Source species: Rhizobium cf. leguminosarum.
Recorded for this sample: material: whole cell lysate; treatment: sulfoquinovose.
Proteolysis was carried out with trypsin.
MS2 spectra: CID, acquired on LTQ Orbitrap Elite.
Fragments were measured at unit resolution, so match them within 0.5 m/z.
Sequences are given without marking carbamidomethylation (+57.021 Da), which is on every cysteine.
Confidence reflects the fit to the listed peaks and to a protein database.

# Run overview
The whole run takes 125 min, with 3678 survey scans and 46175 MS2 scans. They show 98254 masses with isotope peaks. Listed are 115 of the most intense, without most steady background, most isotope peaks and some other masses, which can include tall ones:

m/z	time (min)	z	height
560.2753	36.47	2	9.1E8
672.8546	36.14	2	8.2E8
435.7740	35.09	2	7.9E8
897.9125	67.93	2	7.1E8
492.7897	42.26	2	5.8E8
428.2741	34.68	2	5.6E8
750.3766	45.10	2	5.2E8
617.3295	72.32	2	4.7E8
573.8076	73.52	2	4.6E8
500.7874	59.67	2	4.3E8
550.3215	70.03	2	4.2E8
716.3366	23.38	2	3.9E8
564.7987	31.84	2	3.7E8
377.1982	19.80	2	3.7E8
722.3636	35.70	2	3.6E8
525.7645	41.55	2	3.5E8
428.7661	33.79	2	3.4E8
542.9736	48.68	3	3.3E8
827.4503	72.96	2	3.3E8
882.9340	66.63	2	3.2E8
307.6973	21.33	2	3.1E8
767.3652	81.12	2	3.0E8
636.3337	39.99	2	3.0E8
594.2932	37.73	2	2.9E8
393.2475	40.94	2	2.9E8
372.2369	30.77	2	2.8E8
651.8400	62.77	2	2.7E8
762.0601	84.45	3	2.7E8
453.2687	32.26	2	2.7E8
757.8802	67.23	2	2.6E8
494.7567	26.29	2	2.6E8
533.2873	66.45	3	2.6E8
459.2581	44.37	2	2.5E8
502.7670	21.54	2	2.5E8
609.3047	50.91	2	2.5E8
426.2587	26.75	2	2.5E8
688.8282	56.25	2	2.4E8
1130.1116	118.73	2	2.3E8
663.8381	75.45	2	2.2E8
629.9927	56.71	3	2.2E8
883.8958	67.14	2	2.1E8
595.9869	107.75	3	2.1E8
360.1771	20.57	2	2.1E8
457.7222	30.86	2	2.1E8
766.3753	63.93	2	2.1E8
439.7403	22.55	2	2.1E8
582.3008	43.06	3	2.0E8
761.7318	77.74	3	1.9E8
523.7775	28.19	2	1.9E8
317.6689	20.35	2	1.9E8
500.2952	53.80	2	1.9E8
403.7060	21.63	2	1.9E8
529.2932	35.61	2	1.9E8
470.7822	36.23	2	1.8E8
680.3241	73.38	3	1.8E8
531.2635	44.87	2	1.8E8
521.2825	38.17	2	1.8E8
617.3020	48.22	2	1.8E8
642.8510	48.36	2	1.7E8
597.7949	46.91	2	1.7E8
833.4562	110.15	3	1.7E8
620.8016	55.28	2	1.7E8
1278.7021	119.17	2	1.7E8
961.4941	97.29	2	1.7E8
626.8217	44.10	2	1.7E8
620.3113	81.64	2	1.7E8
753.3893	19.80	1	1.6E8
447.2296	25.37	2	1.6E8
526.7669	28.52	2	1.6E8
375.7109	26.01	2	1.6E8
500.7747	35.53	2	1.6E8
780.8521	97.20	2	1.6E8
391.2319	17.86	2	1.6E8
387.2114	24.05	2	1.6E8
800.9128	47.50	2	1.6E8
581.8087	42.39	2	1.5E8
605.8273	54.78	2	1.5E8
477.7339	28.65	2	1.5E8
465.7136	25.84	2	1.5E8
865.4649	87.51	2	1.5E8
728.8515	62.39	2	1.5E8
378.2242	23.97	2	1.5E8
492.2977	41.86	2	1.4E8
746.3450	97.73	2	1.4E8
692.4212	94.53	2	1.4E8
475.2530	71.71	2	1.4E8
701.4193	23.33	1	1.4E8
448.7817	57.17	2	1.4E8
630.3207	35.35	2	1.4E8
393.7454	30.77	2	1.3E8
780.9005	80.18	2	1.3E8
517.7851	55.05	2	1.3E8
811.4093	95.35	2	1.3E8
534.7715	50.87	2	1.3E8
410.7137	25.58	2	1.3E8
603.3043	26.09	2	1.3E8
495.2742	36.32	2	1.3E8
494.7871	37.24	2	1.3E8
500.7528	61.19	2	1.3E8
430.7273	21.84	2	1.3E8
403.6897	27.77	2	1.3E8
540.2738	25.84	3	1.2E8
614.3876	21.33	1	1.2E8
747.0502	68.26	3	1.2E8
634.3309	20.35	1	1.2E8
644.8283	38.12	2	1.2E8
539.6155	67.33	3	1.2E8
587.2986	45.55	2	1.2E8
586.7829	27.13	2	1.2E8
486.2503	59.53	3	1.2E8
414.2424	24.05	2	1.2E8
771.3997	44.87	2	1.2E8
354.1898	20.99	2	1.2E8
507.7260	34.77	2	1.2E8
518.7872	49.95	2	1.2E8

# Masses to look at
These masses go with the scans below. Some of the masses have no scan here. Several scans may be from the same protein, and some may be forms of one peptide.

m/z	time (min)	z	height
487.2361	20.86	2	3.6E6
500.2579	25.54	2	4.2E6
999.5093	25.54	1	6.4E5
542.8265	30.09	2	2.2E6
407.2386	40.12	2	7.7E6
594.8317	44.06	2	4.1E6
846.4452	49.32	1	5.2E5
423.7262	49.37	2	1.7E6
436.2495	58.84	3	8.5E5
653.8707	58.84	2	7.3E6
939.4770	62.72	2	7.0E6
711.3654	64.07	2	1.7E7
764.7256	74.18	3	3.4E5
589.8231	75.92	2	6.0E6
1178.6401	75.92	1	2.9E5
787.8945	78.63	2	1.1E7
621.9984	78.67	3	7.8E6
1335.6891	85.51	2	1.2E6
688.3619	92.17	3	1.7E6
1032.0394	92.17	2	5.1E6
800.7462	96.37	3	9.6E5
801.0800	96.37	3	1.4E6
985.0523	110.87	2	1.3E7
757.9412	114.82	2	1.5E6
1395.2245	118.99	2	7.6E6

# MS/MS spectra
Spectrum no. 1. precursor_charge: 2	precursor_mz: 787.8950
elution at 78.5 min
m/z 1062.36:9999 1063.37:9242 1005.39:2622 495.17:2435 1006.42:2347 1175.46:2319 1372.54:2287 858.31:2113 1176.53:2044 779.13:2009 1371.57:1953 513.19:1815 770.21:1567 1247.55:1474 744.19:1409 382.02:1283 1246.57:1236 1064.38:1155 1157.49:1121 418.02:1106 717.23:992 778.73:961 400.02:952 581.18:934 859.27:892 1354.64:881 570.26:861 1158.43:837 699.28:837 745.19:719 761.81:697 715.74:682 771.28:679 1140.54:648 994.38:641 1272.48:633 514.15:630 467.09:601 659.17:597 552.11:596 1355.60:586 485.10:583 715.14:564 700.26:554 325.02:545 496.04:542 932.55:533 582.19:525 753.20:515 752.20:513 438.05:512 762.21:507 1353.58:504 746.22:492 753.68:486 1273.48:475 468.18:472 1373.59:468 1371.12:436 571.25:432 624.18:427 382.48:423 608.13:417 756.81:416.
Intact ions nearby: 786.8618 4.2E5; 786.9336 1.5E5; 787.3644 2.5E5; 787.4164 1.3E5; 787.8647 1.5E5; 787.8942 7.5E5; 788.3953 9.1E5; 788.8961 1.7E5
Peak annotations: 418.02 y(4) | 581.18 y(5) | 744.19 y(6) | 858.31 y(7) | 1005.39 y(8) | 1062.36 y(9) | 1175.46 y(10) | 1246.57 y(11) | 659.17 y(12)++ | 715.74 y(13)++ | 400.02 b(5) | 513.19 b(6) | 570.26 b(7) | 717.23 b(8) | 994.38 b(10) | 1157.49 b(11) | 1272.48 b(12) | 1371.57 b(13) | 382.02 b(5)-H2O | 495.17 b(6)-H2O | 552.11 b(7)-H2O | 699.28 b(8)-H2O | 1140.54 b(11)-NH3 | 1353.58 b(13)-H2O | 485.10 a(6) | 778.73 p-H2O++ | 496.04 b(6)-H2O M+1 | 514.15 b(6) M+1 | 571.25 b(7) M+1 | 745.19 y(6) M+1 | 859.27 y(7) M+1 | 1176.53 y(10) M+1 | 1273.48 b(12) M+1
Candidate peptides:
1) GSIAALGFNYYDVGK | firm, 99%

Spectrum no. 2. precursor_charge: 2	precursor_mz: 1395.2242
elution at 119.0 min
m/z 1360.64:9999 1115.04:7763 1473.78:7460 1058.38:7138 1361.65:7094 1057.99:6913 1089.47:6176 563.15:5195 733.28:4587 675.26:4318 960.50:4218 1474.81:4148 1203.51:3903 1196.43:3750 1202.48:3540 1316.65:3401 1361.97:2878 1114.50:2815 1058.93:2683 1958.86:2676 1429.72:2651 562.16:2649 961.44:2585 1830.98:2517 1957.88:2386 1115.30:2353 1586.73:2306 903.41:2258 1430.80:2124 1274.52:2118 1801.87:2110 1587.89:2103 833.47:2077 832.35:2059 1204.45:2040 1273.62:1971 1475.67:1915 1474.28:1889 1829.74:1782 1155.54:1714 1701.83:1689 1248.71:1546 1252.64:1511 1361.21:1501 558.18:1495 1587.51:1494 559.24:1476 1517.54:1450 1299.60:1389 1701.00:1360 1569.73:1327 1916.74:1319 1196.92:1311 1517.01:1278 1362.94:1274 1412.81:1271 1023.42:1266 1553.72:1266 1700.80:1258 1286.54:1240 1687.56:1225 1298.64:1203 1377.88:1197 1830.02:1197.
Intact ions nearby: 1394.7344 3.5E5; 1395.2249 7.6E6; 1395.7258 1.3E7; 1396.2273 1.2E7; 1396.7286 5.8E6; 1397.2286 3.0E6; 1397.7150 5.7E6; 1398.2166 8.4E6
Peak annotations: 563.15 y(5) | 733.28 y(7) | 832.35 y(8) | 903.41 y(9) | 960.50 y(10) | 1089.47 y(11) | 1202.48 y(12) | 1273.62 y(13) | 1360.64 y(14) | 1473.78 y(15) | 1586.73 y(16) | 1801.87 y(18) | 1058.38 y(21)++ | 1115.04 y(22)++ | 1196.43 y(23)++ | 1252.64 y(24)++ | 562.16 b(5) | 675.26 b(6) | 1203.51 b(11) | 1316.65 b(12) | 1429.72 b(13) | 1700.80 b(16) | 1829.74 b(17) | 1957.88 b(19) | 1298.64 b(12)-H2O | 1299.60 b(12)-NH3 | 1569.73 b(15)-H2O or y(16)-NH3 | 961.44 y(10) M+1 | 1204.45 b(11) M+1 | 1430.80 b(13) M+1 | 1958.86 b(19) M+1
Candidate peptides:
1) ADVIYIPTDNTIISALEGAVAVAEESK | firm, 99%

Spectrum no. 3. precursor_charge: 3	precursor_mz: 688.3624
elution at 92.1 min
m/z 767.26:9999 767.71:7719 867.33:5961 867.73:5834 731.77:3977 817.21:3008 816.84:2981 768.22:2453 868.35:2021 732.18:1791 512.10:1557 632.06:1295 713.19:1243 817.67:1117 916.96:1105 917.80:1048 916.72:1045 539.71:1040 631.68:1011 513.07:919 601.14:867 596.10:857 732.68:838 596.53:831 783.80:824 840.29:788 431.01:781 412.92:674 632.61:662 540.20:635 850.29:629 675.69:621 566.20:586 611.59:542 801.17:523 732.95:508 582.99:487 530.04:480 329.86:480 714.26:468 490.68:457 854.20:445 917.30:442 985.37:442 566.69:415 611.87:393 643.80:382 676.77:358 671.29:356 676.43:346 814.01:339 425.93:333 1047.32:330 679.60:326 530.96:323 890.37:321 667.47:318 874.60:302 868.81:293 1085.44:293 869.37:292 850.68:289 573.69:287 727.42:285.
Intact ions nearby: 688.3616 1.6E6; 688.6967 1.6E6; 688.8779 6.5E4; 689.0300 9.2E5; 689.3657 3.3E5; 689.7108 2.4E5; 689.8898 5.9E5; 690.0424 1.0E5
Peak annotations: 713.19 y(7) | 539.71 y(10)++ | 596.10 y(11)++ | 632.06 y(12)++ | 731.77 y(14)++ | 767.26 y(15)++ | 817.21 y(16)++ | 867.33 y(17)++ | 916.96 y(18)++ | 601.14 b(6) | 985.37 b(10) | 512.10 y(15)+++ or b(5)-H2O | 714.26 y(7) M+1
Candidate peptides:
1) DDVTVAVTAIVEHPALDAAR | firm, 99%

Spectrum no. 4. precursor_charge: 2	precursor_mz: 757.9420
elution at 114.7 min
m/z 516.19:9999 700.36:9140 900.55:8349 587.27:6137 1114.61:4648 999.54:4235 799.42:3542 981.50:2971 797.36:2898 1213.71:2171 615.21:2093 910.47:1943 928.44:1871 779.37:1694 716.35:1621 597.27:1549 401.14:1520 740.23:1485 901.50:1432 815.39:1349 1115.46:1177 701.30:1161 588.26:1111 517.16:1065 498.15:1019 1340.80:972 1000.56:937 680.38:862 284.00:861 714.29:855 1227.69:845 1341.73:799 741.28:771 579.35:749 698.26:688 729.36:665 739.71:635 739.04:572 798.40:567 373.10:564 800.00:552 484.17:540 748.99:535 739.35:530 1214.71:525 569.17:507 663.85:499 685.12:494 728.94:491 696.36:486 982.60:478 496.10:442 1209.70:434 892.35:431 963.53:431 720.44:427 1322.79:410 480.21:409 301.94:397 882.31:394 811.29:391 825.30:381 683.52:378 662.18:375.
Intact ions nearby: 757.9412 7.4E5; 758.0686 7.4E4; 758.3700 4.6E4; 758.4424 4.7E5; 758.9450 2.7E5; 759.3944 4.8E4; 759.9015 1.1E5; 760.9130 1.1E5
Peak annotations: 587.27 y(5) | 700.36 y(6) | 799.42 y(7) | 900.55 y(8) | 999.54 y(9) | 1114.61 y(10) | 1213.71 y(11) | 663.85 y(12)++ | 615.21 b(6) | 716.35 b(7) | 815.39 b(8) | 928.44 b(9) | 1227.69 b(12) | 1340.80 b(13) | 569.17 y(5)-H2O | 284.00 b(3)-H2O | 498.15 b(5)-H2O | 597.27 b(6)-H2O | 698.26 b(7)-H2O | 797.36 b(8)-H2O | 910.47 b(9)-H2O | 1209.70 b(12)-H2O | 1322.79 b(13)-H2O | 373.10 a(4) | 401.14 b(4) or y(3) | 516.19 b(5) or y(4) | 981.50 b(10)-H2O or y(9)-H2O | 748.99 p-H2O++ | 588.26 y(5) M+1 | 701.30 y(6) M+1 | 798.40 b(8)-H2O M+1 | 901.50 y(8) M+1 | 1000.56 y(9) M+1 | 1115.46 y(10) M+1 | 1214.71 y(11) M+1 | 1341.73 b(13) M+1
Candidate peptides:
1) TSIVDVTVLADLLR | firm, 99%

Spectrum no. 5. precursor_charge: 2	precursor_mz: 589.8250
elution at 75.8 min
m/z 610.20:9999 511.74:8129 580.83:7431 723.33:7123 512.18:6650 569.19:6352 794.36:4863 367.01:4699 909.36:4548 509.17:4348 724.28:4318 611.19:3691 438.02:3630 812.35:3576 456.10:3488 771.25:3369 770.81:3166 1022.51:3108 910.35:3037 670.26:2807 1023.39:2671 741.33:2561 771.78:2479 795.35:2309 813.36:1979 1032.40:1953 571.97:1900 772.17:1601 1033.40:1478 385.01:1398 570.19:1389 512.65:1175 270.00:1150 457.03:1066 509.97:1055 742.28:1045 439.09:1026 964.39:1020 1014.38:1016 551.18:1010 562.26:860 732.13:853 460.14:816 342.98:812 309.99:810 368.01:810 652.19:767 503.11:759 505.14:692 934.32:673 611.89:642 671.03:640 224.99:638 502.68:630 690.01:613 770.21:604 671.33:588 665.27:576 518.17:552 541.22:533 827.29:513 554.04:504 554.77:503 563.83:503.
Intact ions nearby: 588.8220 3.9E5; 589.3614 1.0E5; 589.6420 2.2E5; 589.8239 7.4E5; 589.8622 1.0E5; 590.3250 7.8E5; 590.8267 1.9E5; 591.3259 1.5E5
Peak annotations: 309.99 y(2) | 367.01 y(3) | 438.02 y(4) | 509.17 y(5) | 610.20 y(6) | 723.33 y(7) | 794.36 y(8) | 909.36 y(9) | 1022.51 y(10) | 511.74 y(10)++ | 270.00 b(3) | 385.01 b(4) | 456.10 b(5) | 569.19 b(6) | 670.26 b(7) | 741.33 b(8) | 812.35 b(9) | 1032.40 b(11) | 502.68 y(10)-H2O++ | 551.18 b(6)-H2O | 652.19 b(7)-H2O | 1014.38 b(11)-H2O | 541.22 a(6) | 580.83 p-H2O++ | 368.01 y(3) M+1 | 439.09 y(4) M+1 | 457.03 b(5) M+1 | 509.97 y(5) M+1 | 570.19 b(6) M+1 | 611.19 y(6) M+1 | 724.28 y(7) M+1 | 742.28 b(8) M+1 | 795.35 y(8) M+1 | 813.36 b(9) M+1 | 910.35 y(9) M+1 | 1033.40 b(11) M+1
Candidate peptides:
1) GVLDALTAAGYK | firm, 99%

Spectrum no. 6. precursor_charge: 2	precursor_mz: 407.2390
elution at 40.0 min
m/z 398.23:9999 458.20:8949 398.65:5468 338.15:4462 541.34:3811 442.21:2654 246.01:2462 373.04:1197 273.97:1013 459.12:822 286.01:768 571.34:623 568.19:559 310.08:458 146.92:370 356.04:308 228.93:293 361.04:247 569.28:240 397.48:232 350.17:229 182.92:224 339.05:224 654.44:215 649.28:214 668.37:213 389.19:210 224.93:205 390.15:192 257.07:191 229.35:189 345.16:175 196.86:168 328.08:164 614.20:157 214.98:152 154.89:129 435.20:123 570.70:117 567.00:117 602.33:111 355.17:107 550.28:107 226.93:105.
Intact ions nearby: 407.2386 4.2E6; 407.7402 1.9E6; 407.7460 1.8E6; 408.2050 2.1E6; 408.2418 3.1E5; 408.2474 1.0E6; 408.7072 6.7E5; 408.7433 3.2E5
Peak annotations: 146.92 y(1) | 246.01 y(2) | 361.04 y(3) | 458.20 y(4) | 571.34 y(5) | 286.01 y(5)++ | 356.04 b(3) | 568.19 b(5) | 228.93 y(2)-NH3 | 224.93 b(2)-H2O | 338.15 b(3)-H2O | 649.28 b(6)-H2O | 398.23 p-H2O++ | 459.12 y(4) M+1 | 569.28 b(5) M+1
Candidate peptides:
1) EILPDVK | good, 95%

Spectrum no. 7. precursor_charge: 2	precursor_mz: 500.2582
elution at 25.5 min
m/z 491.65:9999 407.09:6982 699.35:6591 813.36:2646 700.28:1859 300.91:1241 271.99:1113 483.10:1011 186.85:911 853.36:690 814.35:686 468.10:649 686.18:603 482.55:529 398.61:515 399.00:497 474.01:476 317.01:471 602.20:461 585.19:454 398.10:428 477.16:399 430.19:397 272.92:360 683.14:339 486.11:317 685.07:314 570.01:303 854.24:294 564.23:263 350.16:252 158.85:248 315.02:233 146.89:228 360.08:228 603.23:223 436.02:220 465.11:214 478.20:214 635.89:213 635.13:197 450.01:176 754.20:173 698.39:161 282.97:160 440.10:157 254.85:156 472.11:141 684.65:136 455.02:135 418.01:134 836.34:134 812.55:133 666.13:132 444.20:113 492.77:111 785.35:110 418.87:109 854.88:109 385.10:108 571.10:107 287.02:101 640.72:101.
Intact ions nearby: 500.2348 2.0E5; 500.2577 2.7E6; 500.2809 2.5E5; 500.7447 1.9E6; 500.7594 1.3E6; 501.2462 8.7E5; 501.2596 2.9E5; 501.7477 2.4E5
Peak annotations: 146.89 y(1) | 317.01 y(3) | 430.19 y(4) | 602.20 y(6) | 699.35 y(7) | 350.16 y(7)++ | 813.36 y(8) | 407.09 y(8)++ | 186.85 b(2) | 300.91 b(3) | 398.10 b(4) | 570.01 b(6) | 683.14 b(7) | 853.36 b(9) | 585.19 y(6)-NH3 | 158.85 a(2) | 571.10 b(6) M+1 | 603.23 y(6) M+1 | 700.28 y(7) M+1 | 814.35 y(8) M+1 | 854.24 b(9) M+1
Candidate peptides:
1) GENPGDIAVK | firm, 99%

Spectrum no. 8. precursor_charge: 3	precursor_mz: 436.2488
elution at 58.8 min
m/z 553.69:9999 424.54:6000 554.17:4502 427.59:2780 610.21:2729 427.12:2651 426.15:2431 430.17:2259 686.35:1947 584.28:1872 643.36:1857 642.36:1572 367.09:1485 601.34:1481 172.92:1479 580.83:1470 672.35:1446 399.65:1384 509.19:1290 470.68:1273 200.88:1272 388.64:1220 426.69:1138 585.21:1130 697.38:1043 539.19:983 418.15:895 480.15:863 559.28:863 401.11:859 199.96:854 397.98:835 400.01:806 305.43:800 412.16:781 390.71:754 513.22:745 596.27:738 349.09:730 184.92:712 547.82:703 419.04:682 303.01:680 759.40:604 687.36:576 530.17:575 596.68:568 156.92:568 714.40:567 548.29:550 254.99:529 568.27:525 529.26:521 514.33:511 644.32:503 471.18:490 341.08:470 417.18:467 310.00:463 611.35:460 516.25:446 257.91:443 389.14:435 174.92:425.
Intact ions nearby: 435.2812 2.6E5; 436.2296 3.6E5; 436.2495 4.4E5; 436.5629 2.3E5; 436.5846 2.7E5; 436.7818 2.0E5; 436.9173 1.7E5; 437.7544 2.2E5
Compared with scan 5, this peptide measures about 128.09 Da heavier. Shared peaks include that scan's y(3), y(5) and y(6). Moved by the same mass: that scan's b(4) to 513.22 (b(5) here), b(5) to 584.28 (b(6) here), b(6) to 697.38 (b(7) here).
Peak annotations: 367.09 y(3) | 509.19 y(5) | 610.21 y(6) | 397.98 y(8)++ | 513.22 b(5) | 584.28 b(6) | 697.38 b(7) | 399.65 b(8)++ | 470.68 b(10)++ | 426.15 b(9)-H2O++ | 580.83 b(12)++ or y(12)-H2O++ | 430.17 p-H2O+++ | 611.35 y(6) M+1
Candidate peptides:
1) KGVLDALTAAGYK | firm, 99%

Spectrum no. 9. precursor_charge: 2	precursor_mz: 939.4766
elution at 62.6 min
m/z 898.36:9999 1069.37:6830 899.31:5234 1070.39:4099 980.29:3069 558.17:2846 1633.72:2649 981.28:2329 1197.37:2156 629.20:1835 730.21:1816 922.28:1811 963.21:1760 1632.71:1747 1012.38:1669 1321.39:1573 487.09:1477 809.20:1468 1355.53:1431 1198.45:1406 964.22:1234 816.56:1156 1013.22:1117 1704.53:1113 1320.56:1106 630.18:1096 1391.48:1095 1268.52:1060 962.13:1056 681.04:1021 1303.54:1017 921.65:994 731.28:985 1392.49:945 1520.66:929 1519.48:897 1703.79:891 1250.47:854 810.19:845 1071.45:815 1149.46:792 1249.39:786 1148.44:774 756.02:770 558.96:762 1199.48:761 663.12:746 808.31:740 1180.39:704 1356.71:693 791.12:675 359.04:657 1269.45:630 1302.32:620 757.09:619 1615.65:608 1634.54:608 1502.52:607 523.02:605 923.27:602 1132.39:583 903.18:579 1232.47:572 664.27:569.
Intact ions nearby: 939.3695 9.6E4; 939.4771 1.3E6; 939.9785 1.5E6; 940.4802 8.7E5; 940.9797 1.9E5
Peak annotations: 359.04 y(3) | 487.09 y(4) | 558.17 y(5) | 629.20 y(6) | 730.21 y(7) | 898.36 y(9) | 1012.38 y(10) | 1069.37 y(11) | 1197.37 y(12) | 1268.52 y(13) | 1355.53 y(14) | 816.56 y(16)++ | 523.02 b(4) | 681.04 b(6) | 809.20 b(7) | 980.29 b(9) | 1148.44 b(11) | 1249.39 b(12) | 1320.56 b(13) | 1391.48 b(14) | 1519.48 b(15) | 1632.71 b(16) | 1703.79 b(17) | 1180.39 y(12)-NH3 | 1250.47 y(13)-H2O | 663.12 b(6)-H2O | 791.12 b(7)-H2O | 963.21 b(9)-NH3 | 1232.47 b(12)-NH3 | 1302.32 b(13)-H2O | 1303.54 b(13)-NH3 | 1502.52 b(15)-NH3 | 1615.65 b(16)-NH3 | 731.28 y(7) M+1 | 810.19 b(7) M+1 | 899.31 y(9) M+1 | 964.22 b(9)-NH3 M+1 | 981.28 b(9) M+1 | 1013.22 y(10) M+1 | 1070.39 y(11) M+1 | 1198.45 y(12) M+1 | 1269.45 y(13) M+1 | 1356.71 y(14) M+1 | 1392.49 b(14) M+1 | 1520.66 b(15) M+1
Candidate peptides:
1) FVFESAQGNPATAAQIAR | firm, 99%

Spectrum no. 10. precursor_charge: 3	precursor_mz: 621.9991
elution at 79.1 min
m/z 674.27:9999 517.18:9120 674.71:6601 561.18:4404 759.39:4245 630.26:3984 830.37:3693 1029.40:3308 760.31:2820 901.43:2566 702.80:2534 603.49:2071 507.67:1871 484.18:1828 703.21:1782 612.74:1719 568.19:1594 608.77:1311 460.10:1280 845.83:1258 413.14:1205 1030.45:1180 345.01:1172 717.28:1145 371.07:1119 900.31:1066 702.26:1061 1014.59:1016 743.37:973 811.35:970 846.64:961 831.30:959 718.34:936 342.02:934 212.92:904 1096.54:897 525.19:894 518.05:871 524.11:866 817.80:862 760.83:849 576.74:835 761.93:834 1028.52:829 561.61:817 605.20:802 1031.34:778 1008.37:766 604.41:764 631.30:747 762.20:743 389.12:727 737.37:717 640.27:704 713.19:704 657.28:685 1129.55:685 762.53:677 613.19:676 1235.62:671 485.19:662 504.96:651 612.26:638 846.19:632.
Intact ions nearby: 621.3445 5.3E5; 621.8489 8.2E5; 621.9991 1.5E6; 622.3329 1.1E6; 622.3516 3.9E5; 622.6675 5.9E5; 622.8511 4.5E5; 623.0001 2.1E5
Peak annotations: no assignments
Candidate peptides: no reliable match

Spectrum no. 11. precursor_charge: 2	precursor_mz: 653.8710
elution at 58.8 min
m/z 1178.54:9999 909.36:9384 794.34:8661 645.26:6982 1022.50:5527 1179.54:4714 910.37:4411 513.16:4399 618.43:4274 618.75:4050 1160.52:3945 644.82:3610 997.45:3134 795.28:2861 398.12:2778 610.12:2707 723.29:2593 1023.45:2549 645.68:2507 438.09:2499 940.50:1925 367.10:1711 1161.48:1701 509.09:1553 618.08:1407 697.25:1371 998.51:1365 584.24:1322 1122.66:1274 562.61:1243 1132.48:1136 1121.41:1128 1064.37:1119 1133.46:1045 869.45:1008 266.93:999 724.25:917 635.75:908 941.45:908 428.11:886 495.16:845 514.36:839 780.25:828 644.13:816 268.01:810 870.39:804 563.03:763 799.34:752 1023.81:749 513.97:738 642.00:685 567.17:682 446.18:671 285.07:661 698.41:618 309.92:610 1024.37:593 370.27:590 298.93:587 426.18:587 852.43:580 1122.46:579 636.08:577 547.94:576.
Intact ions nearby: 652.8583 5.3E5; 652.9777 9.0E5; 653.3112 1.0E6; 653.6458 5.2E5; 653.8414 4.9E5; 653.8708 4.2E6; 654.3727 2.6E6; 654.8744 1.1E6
Same neutral mass as scan 8, in a different charge state and at about the same time. Recurring here: scan 8's b(5), b(6), b(7), y(3), y(5) and y(6).
Peak annotations: 309.92 y(2) | 367.10 y(3) | 438.09 y(4) | 509.09 y(5) | 610.12 y(6) | 723.29 y(7) | 794.34 y(8) | 909.36 y(9) | 1022.50 y(10) | 1121.41 y(11) | 1178.54 y(12) | 285.07 b(3) | 398.12 b(4) | 513.16 b(5) | 584.24 b(6) | 697.25 b(7) | 869.45 b(9) | 940.50 b(10) | 997.45 b(11) | 1160.52 b(12) | 446.18 y(9)-H2O++ | 495.16 b(5)-H2O | 567.17 b(6)-NH3 | 852.43 b(9)-NH3 | 370.27 a(4) | 644.82 p-H2O++ | 513.97 b(5) M+1 | 698.41 b(7) M+1 | 724.25 y(7) M+1 | 795.28 y(8) M+1 | 910.37 y(9) M+1 | 941.45 b(10) M+1 | 998.51 b(11) M+1 | 1023.45 y(10) M+1 | 1122.46 y(11) M+1 | 1179.54 y(12) M+1
Candidate peptides:
1) KGVLDALTAAGYK | firm, 99%

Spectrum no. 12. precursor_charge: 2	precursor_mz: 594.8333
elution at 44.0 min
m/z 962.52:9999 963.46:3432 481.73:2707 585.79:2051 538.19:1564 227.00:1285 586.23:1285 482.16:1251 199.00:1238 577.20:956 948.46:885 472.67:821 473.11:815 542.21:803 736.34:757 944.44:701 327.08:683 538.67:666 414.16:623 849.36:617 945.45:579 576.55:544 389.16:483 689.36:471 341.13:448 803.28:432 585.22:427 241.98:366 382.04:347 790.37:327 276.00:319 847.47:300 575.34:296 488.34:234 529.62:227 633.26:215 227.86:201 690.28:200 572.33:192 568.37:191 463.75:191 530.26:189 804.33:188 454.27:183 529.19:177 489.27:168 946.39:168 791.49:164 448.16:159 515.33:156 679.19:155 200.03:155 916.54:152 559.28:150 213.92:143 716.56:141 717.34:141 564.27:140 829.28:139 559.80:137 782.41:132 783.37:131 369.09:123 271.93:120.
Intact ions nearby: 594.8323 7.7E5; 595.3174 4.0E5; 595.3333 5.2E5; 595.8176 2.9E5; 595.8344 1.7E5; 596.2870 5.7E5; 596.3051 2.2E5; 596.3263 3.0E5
Peak annotations: 276.00 y(2) | 389.16 y(3) | 488.34 y(4) | 575.34 y(5) | 962.52 y(9) | 481.73 y(9)++ | 538.19 y(10)++ | 227.00 b(2) | 341.13 b(3) | 944.44 y(9)-H2O | 472.67 y(9)-H2O++ | 199.00 a(2) | 585.79 p-H2O++ | 963.46 y(9) M+1
Candidate peptides:
1) LINGTDSVLTR | firm, 99%

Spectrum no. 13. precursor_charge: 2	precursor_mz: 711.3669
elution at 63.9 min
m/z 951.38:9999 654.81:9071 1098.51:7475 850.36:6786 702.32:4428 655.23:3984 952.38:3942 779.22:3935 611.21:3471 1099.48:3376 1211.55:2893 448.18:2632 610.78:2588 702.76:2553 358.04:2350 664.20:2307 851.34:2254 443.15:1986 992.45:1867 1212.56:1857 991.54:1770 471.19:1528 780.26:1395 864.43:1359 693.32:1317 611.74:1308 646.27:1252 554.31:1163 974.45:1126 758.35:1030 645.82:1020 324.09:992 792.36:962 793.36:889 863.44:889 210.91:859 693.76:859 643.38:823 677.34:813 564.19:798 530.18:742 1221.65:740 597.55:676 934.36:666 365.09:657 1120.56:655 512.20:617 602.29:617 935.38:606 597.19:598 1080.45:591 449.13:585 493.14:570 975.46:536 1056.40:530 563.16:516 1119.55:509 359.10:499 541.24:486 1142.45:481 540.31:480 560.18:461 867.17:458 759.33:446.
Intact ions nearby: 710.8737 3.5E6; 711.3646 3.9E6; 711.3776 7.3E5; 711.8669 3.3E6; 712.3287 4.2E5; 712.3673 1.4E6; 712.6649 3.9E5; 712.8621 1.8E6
Peak annotations: 448.18 y(4) | 563.16 y(5) | 664.20 y(6) | 779.22 y(7) | 850.36 y(8) | 951.38 y(9) | 1098.51 y(10) | 1211.55 y(11) | 654.81 y(12)++ | 324.09 b(3) | 471.19 b(4) | 643.38 b(6) | 758.35 b(7) | 974.45 b(9) | 646.27 y(6)-H2O | 934.36 y(9)-NH3 | 1080.45 y(10)-H2O | 597.19 y(11)-H2O++ | 645.82 y(12)-H2O++ | 554.31 b(5)-H2O | 1142.45 b(11)-H2O | 443.15 a(4) | 702.32 p-H2O++ | 449.13 y(4) M+1 | 759.33 b(7) M+1 | 780.26 y(7) M+1 | 851.34 y(8) M+1 | 952.38 y(9) M+1 | 975.46 b(9) M+1 | 1099.48 y(10) M+1 | 1212.56 y(11) M+1
Candidate peptides:
1) LPLFTADTDSVSR | firm, 99%

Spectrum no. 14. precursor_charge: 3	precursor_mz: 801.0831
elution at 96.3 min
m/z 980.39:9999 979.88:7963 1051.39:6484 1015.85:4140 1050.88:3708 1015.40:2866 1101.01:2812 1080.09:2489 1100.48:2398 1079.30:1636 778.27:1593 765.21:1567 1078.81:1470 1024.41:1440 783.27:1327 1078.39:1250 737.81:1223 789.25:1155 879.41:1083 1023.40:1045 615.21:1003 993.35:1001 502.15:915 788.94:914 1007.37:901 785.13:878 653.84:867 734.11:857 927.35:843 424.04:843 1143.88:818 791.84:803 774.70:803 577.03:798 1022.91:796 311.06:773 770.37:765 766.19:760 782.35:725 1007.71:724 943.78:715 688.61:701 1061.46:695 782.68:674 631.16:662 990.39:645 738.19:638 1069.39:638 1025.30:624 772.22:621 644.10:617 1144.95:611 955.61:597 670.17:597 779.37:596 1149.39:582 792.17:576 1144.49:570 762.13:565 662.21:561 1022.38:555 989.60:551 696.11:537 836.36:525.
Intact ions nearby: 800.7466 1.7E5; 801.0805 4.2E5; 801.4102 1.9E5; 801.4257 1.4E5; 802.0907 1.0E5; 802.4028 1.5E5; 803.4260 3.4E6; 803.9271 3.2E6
Peak annotations: 765.21 y(7) | 836.36 y(8) | 1024.41 y(10) | 980.39 y(18)++ | 653.84 y(18)+++ | 1015.85 y(19)++ | 1051.39 y(20)++ | 1101.01 y(21)++ | 734.11 y(21)+++ | 783.27 b(15)++ | 1079.30 b(21)++ | 766.19 y(7) M+1 | 1025.30 y(10) M+1
Candidate peptides:
1) LSVAAPVELEHMVGMASTGYLPK via the M+1 peak | firm, 99%

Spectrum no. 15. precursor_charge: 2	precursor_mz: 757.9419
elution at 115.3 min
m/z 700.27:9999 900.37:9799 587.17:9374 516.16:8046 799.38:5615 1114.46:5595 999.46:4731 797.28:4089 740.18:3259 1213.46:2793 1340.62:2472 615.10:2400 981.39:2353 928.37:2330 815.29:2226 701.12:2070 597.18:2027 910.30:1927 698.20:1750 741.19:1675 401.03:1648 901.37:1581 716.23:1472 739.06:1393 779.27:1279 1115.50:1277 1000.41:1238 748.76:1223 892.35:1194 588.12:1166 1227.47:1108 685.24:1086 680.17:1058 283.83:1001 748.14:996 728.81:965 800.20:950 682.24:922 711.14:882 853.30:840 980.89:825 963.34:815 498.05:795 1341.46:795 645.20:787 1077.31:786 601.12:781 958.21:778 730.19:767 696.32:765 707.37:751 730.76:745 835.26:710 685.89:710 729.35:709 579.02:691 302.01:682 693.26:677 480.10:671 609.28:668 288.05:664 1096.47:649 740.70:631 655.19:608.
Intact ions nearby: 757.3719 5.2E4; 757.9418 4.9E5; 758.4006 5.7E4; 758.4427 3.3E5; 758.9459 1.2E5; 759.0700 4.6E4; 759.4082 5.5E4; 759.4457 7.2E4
The same precursor as scan 4. Shared peaks include that scan's b(13), y(5), y(6), y(7), y(8), y(9), y(10) and y(11).
Peak annotations: 288.05 y(2) | 587.17 y(5) | 700.27 y(6) | 799.38 y(7) | 900.37 y(8) | 999.46 y(9) | 1114.46 y(10) | 1213.46 y(11) | 707.37 y(13)++ | 302.01 b(3) | 615.10 b(6) | 716.23 b(7) | 815.29 b(8) | 928.37 b(9) | 1227.47 b(12) | 1340.62 b(13) | 682.24 y(6)-H2O | 597.18 b(6)-H2O | 698.20 b(7)-H2O | 797.28 b(8)-H2O | 910.30 b(9)-H2O | 981.39 b(10)-H2O | 401.03 b(4) or y(3) | 516.16 y(4) or b(5) | 748.76 p-H2O++ | 588.12 y(5) M+1 | 701.12 y(6) M+1 | 800.20 y(7) M+1 | 901.37 y(8) M+1 | 1000.41 y(9) M+1 | 1115.50 y(10) M+1 | 1341.46 b(13) M+1
Candidate peptides:
1) TSIVDVTVLADLLR | firm, 99%

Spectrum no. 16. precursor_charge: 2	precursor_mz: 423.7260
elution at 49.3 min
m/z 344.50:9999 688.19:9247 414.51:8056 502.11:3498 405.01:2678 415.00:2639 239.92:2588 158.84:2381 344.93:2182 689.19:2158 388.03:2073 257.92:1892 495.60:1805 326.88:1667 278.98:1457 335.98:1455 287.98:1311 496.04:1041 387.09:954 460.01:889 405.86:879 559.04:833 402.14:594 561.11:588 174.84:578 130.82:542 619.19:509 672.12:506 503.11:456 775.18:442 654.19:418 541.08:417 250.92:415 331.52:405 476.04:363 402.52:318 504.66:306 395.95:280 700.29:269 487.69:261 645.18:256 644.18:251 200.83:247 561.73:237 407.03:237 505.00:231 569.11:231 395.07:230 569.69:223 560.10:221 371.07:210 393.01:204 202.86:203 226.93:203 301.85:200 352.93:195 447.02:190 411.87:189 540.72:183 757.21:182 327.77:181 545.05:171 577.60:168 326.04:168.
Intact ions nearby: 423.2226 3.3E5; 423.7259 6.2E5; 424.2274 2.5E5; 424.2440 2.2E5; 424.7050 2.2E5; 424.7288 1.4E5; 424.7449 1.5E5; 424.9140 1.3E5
Peak annotations: 174.84 y(1) | 287.98 y(2) | 387.09 y(3) | 502.11 y(4) | 688.19 y(5) | 344.50 y(5)++ | 775.18 y(6) | 388.03 y(6)++ | 344.93 b(3) | 460.01 b(4) | 559.04 b(5) | 672.12 b(6) | 757.21 y(6)-H2O | 326.88 b(3)-H2O | 541.08 b(5)-H2O | 654.19 b(6)-H2O | 130.82 a(2) | 644.18 a(6) | 414.51 p-H2O++ | 503.11 y(4) M+1 | 560.10 b(5) M+1 | 689.19 y(5) M+1
Candidate peptides:
1) ASWDVLR | firm, 99%

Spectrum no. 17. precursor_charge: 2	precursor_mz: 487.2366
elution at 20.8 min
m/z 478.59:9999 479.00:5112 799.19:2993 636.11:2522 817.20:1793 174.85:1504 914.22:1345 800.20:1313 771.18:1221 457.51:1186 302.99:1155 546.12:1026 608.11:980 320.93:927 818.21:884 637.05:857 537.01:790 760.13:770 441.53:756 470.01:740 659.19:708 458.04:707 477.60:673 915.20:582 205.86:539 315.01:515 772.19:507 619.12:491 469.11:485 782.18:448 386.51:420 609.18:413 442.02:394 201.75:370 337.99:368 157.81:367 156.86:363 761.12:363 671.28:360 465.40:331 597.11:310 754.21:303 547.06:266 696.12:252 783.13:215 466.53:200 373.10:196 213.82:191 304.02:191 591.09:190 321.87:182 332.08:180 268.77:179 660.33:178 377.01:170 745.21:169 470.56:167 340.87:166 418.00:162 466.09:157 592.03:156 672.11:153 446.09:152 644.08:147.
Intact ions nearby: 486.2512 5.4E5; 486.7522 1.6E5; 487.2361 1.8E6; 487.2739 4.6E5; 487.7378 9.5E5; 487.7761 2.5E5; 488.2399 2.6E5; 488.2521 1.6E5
Peak annotations: 174.85 y(1) | 337.99 y(2) | 597.11 y(4) | 760.13 y(5) | 817.20 y(6) | 537.01 b(4) | 636.11 b(5) | 799.19 b(6) | 156.86 y(1)-H2O | 320.93 y(2)-NH3 | 619.12 b(5)-NH3 | 782.18 b(6)-NH3 | 608.11 a(5) | 771.18 a(6) | 479.00 p-NH3++ | 637.05 b(5) M+1 | 761.12 y(5) M+1 | 783.13 b(6)-NH3 M+1 | 818.21 y(6) M+1
Candidate peptides:
1) RGYCVYR | firm, 99%

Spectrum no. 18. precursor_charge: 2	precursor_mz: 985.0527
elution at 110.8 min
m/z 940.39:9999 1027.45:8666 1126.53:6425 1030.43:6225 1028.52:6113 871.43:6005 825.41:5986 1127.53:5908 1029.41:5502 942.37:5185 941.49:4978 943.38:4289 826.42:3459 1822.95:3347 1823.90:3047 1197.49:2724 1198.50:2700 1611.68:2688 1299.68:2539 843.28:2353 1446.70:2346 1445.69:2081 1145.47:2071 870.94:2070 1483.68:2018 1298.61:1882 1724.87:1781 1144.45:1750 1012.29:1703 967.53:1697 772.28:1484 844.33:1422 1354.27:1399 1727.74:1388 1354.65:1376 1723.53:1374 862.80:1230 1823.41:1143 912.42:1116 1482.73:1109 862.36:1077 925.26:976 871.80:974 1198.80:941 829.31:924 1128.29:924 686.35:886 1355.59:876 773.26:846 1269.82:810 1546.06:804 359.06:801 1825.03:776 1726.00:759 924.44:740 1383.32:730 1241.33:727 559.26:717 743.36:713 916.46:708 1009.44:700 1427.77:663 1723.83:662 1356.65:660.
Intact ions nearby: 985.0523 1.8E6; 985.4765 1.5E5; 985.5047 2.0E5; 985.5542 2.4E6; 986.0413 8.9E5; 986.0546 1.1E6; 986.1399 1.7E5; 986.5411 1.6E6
Peak annotations: 359.06 y(3) | 825.41 y(8) | 940.39 y(9) | 1027.45 y(10) | 1126.53 y(11) | 1197.49 y(12) | 1298.61 y(13) | 1445.69 y(14) | 871.43 y(17)++ | 772.28 b(7) | 843.28 b(8) | 942.37 b(9) | 1144.45 b(11) | 1241.33 b(12) | 1354.65 b(13) | 1482.73 b(15) | 1822.95 b(18) | 1009.44 y(10)-H2O | 1427.77 y(14)-H2O | 924.44 b(9)-H2O | 773.26 b(7) M+1 | 826.42 y(8) M+1 | 844.33 b(8) M+1 | 941.49 y(9) M+1 | 1028.52 y(10) M+1 | 1355.59 b(13) M+1 | 1446.70 y(14) M+1
Candidate peptides:
1) DIPVVFTAVSDPLGAQLVK | firm, 99%

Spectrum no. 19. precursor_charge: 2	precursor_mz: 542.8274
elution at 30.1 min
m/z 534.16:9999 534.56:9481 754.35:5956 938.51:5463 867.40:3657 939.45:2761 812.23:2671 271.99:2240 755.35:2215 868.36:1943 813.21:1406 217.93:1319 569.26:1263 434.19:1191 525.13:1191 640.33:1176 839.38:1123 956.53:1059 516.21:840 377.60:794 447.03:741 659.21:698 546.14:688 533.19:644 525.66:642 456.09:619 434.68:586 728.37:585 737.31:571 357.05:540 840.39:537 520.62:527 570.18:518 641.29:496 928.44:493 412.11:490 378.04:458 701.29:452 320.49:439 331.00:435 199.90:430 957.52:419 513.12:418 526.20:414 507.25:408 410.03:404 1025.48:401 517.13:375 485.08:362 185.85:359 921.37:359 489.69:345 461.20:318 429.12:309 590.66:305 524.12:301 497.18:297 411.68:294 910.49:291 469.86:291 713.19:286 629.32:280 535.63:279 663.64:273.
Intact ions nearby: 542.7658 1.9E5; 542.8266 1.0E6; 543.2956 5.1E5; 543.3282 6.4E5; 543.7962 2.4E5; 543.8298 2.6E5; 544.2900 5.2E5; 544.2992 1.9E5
Peak annotations: 217.93 y(2) | 516.21 y(5) | 629.32 y(6) | 728.37 y(7) | 928.44 y(9) | 357.05 b(3) | 456.09 b(4) | 569.26 b(5) | 640.33 b(6) | 754.35 b(7) | 867.40 b(8) | 434.19 b(8)++ | 938.51 b(9) | 737.31 b(7)-NH3 | 921.37 b(9)-NH3 | 839.38 y(8)-H2O or a(8) | 534.16 p-H2O++ | 534.56 p-NH3++ | 517.13 y(5) M+1 | 570.18 b(5) M+1 | 641.29 b(6) M+1 | 755.35 b(7) M+1 | 868.36 b(8) M+1 | 939.45 b(9) M+1
Candidate peptides:
1) RAEVLANLAK | firm, 99%

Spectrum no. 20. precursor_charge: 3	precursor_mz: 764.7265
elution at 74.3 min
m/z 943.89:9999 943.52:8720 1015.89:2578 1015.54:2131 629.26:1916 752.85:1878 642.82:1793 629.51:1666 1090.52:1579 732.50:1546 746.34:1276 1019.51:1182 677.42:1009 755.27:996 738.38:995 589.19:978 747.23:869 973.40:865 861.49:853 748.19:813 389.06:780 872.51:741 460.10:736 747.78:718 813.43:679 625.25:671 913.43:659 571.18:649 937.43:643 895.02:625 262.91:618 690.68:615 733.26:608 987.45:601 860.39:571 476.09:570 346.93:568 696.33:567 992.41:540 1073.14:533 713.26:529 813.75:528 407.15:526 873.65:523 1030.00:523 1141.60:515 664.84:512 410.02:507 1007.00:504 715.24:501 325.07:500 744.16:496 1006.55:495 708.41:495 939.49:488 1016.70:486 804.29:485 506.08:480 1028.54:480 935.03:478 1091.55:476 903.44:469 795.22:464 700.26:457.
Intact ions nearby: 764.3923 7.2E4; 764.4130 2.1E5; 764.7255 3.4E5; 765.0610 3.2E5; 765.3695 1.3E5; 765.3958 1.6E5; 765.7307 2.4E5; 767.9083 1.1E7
Peak annotations: 460.10 y(4) | 913.43 y(9) | 1028.54 y(10) | 1141.60 y(11) | 708.41 y(13)++ | 813.43 y(15)++ | 895.02 y(16)++ | 943.89 y(17)++ | 629.51 y(17)+++ | 1015.54 y(19)++ | 677.42 y(19)+++ | 1073.14 y(20)++ | 407.15 b(4) | 738.38 b(14)-H2O++
Candidate peptides:
1) FDGSPYLPHHLDGGLLITPDK | firm, 99%

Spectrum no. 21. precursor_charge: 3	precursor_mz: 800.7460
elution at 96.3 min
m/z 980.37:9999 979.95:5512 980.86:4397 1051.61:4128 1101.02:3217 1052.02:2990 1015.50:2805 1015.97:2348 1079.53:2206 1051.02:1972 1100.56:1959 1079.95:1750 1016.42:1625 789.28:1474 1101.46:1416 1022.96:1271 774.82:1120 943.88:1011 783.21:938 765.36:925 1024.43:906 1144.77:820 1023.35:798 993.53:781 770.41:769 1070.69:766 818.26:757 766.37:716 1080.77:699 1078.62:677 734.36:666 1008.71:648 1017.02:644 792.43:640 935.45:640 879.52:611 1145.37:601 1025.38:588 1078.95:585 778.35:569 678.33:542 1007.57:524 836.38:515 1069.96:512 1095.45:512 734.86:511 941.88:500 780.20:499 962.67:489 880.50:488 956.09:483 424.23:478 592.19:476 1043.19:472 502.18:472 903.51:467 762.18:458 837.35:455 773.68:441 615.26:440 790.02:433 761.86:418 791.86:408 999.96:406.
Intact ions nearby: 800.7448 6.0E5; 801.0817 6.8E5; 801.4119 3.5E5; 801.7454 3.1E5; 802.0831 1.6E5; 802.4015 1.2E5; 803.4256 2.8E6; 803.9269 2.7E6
Peak annotations: 678.33 y(6) | 765.36 y(7) | 836.38 y(8) | 1024.43 y(10) | 980.37 y(18)++ | 1015.50 y(19)++ | 1051.02 y(20)++ | 1101.02 y(21)++ | 783.21 b(15)++ | 1022.96 b(20)++ | 1079.53 b(21)++ | 424.23 b(5)-H2O | 1025.38 y(10) M+1
Candidate peptides:
1) LSVAAPVELEHMVGMASTGYLPK | firm, 99%

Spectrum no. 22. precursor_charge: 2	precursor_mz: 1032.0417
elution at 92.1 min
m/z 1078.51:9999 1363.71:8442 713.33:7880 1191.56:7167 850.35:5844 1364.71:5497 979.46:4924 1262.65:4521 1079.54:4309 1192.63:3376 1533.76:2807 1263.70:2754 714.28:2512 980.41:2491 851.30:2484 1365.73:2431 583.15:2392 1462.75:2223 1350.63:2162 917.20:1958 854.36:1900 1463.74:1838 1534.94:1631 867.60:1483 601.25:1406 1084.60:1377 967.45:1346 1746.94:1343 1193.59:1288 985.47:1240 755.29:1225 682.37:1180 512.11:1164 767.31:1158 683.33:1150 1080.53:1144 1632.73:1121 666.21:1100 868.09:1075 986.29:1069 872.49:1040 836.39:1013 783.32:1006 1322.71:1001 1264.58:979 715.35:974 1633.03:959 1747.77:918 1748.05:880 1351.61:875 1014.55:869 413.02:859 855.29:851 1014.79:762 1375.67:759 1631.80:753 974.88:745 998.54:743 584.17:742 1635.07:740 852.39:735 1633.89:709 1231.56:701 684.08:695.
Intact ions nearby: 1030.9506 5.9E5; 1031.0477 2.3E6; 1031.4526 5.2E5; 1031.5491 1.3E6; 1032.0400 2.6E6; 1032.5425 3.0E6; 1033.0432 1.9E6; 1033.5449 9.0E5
The same neutral mass as scan 3, in a different charge state and at about the same time. The peaks in common include that scan's b(6), b(10), y(7), y(15)++, y(17)++ and y(18)++.
Peak annotations: 713.33 y(7) | 850.35 y(8) | 979.46 y(9) | 1078.51 y(10) | 1191.56 y(11) | 1262.65 y(12) | 1363.71 y(13) | 1462.75 y(14) | 1533.76 y(15) | 767.31 y(15)++ | 1632.73 y(16) | 867.60 y(17)++ | 917.20 y(18)++ | 974.88 y(19)++ | 601.25 b(6) | 872.49 b(9) | 985.47 b(10) | 1084.60 b(11) | 1350.63 b(13) | 1631.80 b(16) | 1746.94 b(17) | 413.02 b(4)-H2O | 512.11 b(5)-H2O | 583.15 b(6)-H2O | 783.32 b(8)-H2O | 854.36 b(9)-H2O | 967.45 b(10)-H2O | 682.37 b(7)-H2O or y(13)++ | 714.28 y(7) M+1 | 851.30 y(8) M+1 | 855.29 b(9)-H2O M+1 | 980.41 y(9) M+1 | 1079.54 y(10) M+1 | 1192.63 y(11) M+1 | 1263.70 y(12) M+1 | 1351.61 b(13) M+1 | 1364.71 y(13) M+1 | 1463.74 y(14) M+1 | 1534.94 y(15) M+1 | 1747.77 b(17) M+1
Candidate peptides:
1) DDVTVAVTAIVEHPALDAAR | firm, 99%

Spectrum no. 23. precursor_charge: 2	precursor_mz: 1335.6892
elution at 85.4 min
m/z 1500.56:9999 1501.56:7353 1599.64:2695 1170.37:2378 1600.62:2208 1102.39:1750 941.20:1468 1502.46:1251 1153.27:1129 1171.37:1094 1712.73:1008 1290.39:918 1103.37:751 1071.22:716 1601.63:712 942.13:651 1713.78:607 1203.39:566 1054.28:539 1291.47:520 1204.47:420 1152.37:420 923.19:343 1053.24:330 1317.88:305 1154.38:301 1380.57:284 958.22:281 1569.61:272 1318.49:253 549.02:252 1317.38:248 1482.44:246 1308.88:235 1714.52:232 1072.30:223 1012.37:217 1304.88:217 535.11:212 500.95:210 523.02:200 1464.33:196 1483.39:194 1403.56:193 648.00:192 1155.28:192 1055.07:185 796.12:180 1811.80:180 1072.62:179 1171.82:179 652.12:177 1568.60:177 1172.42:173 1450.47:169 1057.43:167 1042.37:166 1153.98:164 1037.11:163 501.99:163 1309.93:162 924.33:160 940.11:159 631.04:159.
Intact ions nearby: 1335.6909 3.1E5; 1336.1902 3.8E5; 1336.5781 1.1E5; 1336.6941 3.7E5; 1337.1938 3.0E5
Peak annotations: 549.02 y(5) | 1102.39 y(11) | 1203.39 y(12) | 1290.39 y(13) | 1500.56 y(15) | 1599.64 y(16) | 1712.73 y(17) | 958.22 b(9) | 1071.22 b(10) | 1170.37 b(11) | 1380.57 b(13) | 1568.60 b(15) | 1482.44 y(15)-H2O | 500.95 b(5)-H2O | 941.20 b(9)-NH3 | 1053.24 b(10)-H2O | 1054.28 b(10)-NH3 | 1152.37 b(11)-H2O | 1153.27 b(11)-NH3 | 942.13 b(9)-NH3 M+1 | 1072.30 b(10) M+1 | 1103.37 y(11) M+1 | 1171.37 b(11) M+1 | 1204.47 y(12) M+1 | 1291.47 y(13) M+1 | 1483.39 y(15)-H2O M+1 | 1501.56 y(15) M+1 | 1600.62 y(16) M+1 | 1713.78 y(17) M+1
Candidate peptides:
1) QFAGDEPNVIVPISTPSAQAVVSSTR | good, 90%

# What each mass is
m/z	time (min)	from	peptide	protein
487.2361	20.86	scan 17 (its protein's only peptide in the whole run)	RGYCVYR	YMGG-like Gly-zipper domain-containing protein (A0A154IQX5) (rests on one peptide)
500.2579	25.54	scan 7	GENPGDIAVK	ABC transporter permease (A0A179BZP6)
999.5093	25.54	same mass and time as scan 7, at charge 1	GENPGDIAVK	ABC transporter permease (A0A179BZP6)
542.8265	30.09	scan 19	RAEVLANLAK	Inositol monophosphatase (A0A7Y2W6C5)
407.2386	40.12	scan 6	EILPDVK	ABC transporter permease (A0A179BZP6)
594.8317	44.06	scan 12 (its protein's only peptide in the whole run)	LINGTDSVLTR	Argininosuccinate lyase (A0A2Z4YED2) (rests on one peptide)
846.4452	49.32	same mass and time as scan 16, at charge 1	ASWDVLR	Inositol monophosphatase (A0A7Y2W6C5)
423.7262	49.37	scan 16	ASWDVLR	Inositol monophosphatase (A0A7Y2W6C5)
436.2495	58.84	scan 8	KGVLDALTAAGYK	ABC transporter permease (A0A179BZP6)
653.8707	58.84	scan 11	KGVLDALTAAGYK	ABC transporter permease (A0A179BZP6)
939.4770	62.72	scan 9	FVFESAQGNPATAAQIAR	ABC transporter permease (A0A179BZP6)
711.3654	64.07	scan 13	LPLFTADTDSVSR	ABC transporter permease (A0A179BZP6)
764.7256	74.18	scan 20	FDGSPYLPHHLDGGLLITPDK	Inositol monophosphatase (A0A7Y2W6C5)
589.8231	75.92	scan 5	GVLDALTAAGYK	ABC transporter permease (A0A179BZP6)
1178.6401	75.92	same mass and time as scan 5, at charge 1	GVLDALTAAGYK	ABC transporter permease (A0A179BZP6)
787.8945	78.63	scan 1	GSIAALGFNYYDVGK	ABC transporter permease (A0A179BZP6)
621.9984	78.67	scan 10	no label	-
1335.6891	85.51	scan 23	QFAGDEPNVIVPISTPSAQAVVSSTR	ABC transporter permease (A0A179BZP6)
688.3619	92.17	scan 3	DDVTVAVTAIVEHPALDAAR	ABC transporter permease (A0A179BZP6)
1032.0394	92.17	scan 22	DDVTVAVTAIVEHPALDAAR	ABC transporter permease (A0A179BZP6)
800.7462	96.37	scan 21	LSVAAPVELEHMVGMASTGYLPK	Inositol monophosphatase (A0A7Y2W6C5)
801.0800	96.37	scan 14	LSVAAPVELEHMVGMASTGYLPK via the M+1 peak	Inositol monophosphatase (A0A7Y2W6C5)
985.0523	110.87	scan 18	DIPVVFTAVSDPLGAQLVK	ABC transporter permease (A0A179BZP6)
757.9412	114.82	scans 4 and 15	TSIVDVTVLADLLR	Inositol monophosphatase (A0A7Y2W6C5)
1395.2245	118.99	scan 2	ADVIYIPTDNTIISALEGAVAVAEESK	ABC transporter permease (A0A179BZP6)

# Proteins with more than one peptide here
- Scans 1, 2, 3, 5, 6, 7, 8, 9, 11, 13, 18, 22 and 23: 11 peptides of ABC transporter permease (A4U53_12580, A0A179BZP6, Rhizobium leguminosarum). These scans cover residues 21-53, 60-122, 149-155, 208-262 and 274-283 of its 317 residues.
- Scans 4, 14, 15, 16, 19, 20 and 21: 5 peptides of Inositol monophosphatase (HLI17_17405, A0A7Y2W6C5, Rhizobium laguerreae). These scans cover residues 2-15, 155-177, 180-189 and 241-268 of its 274 residues.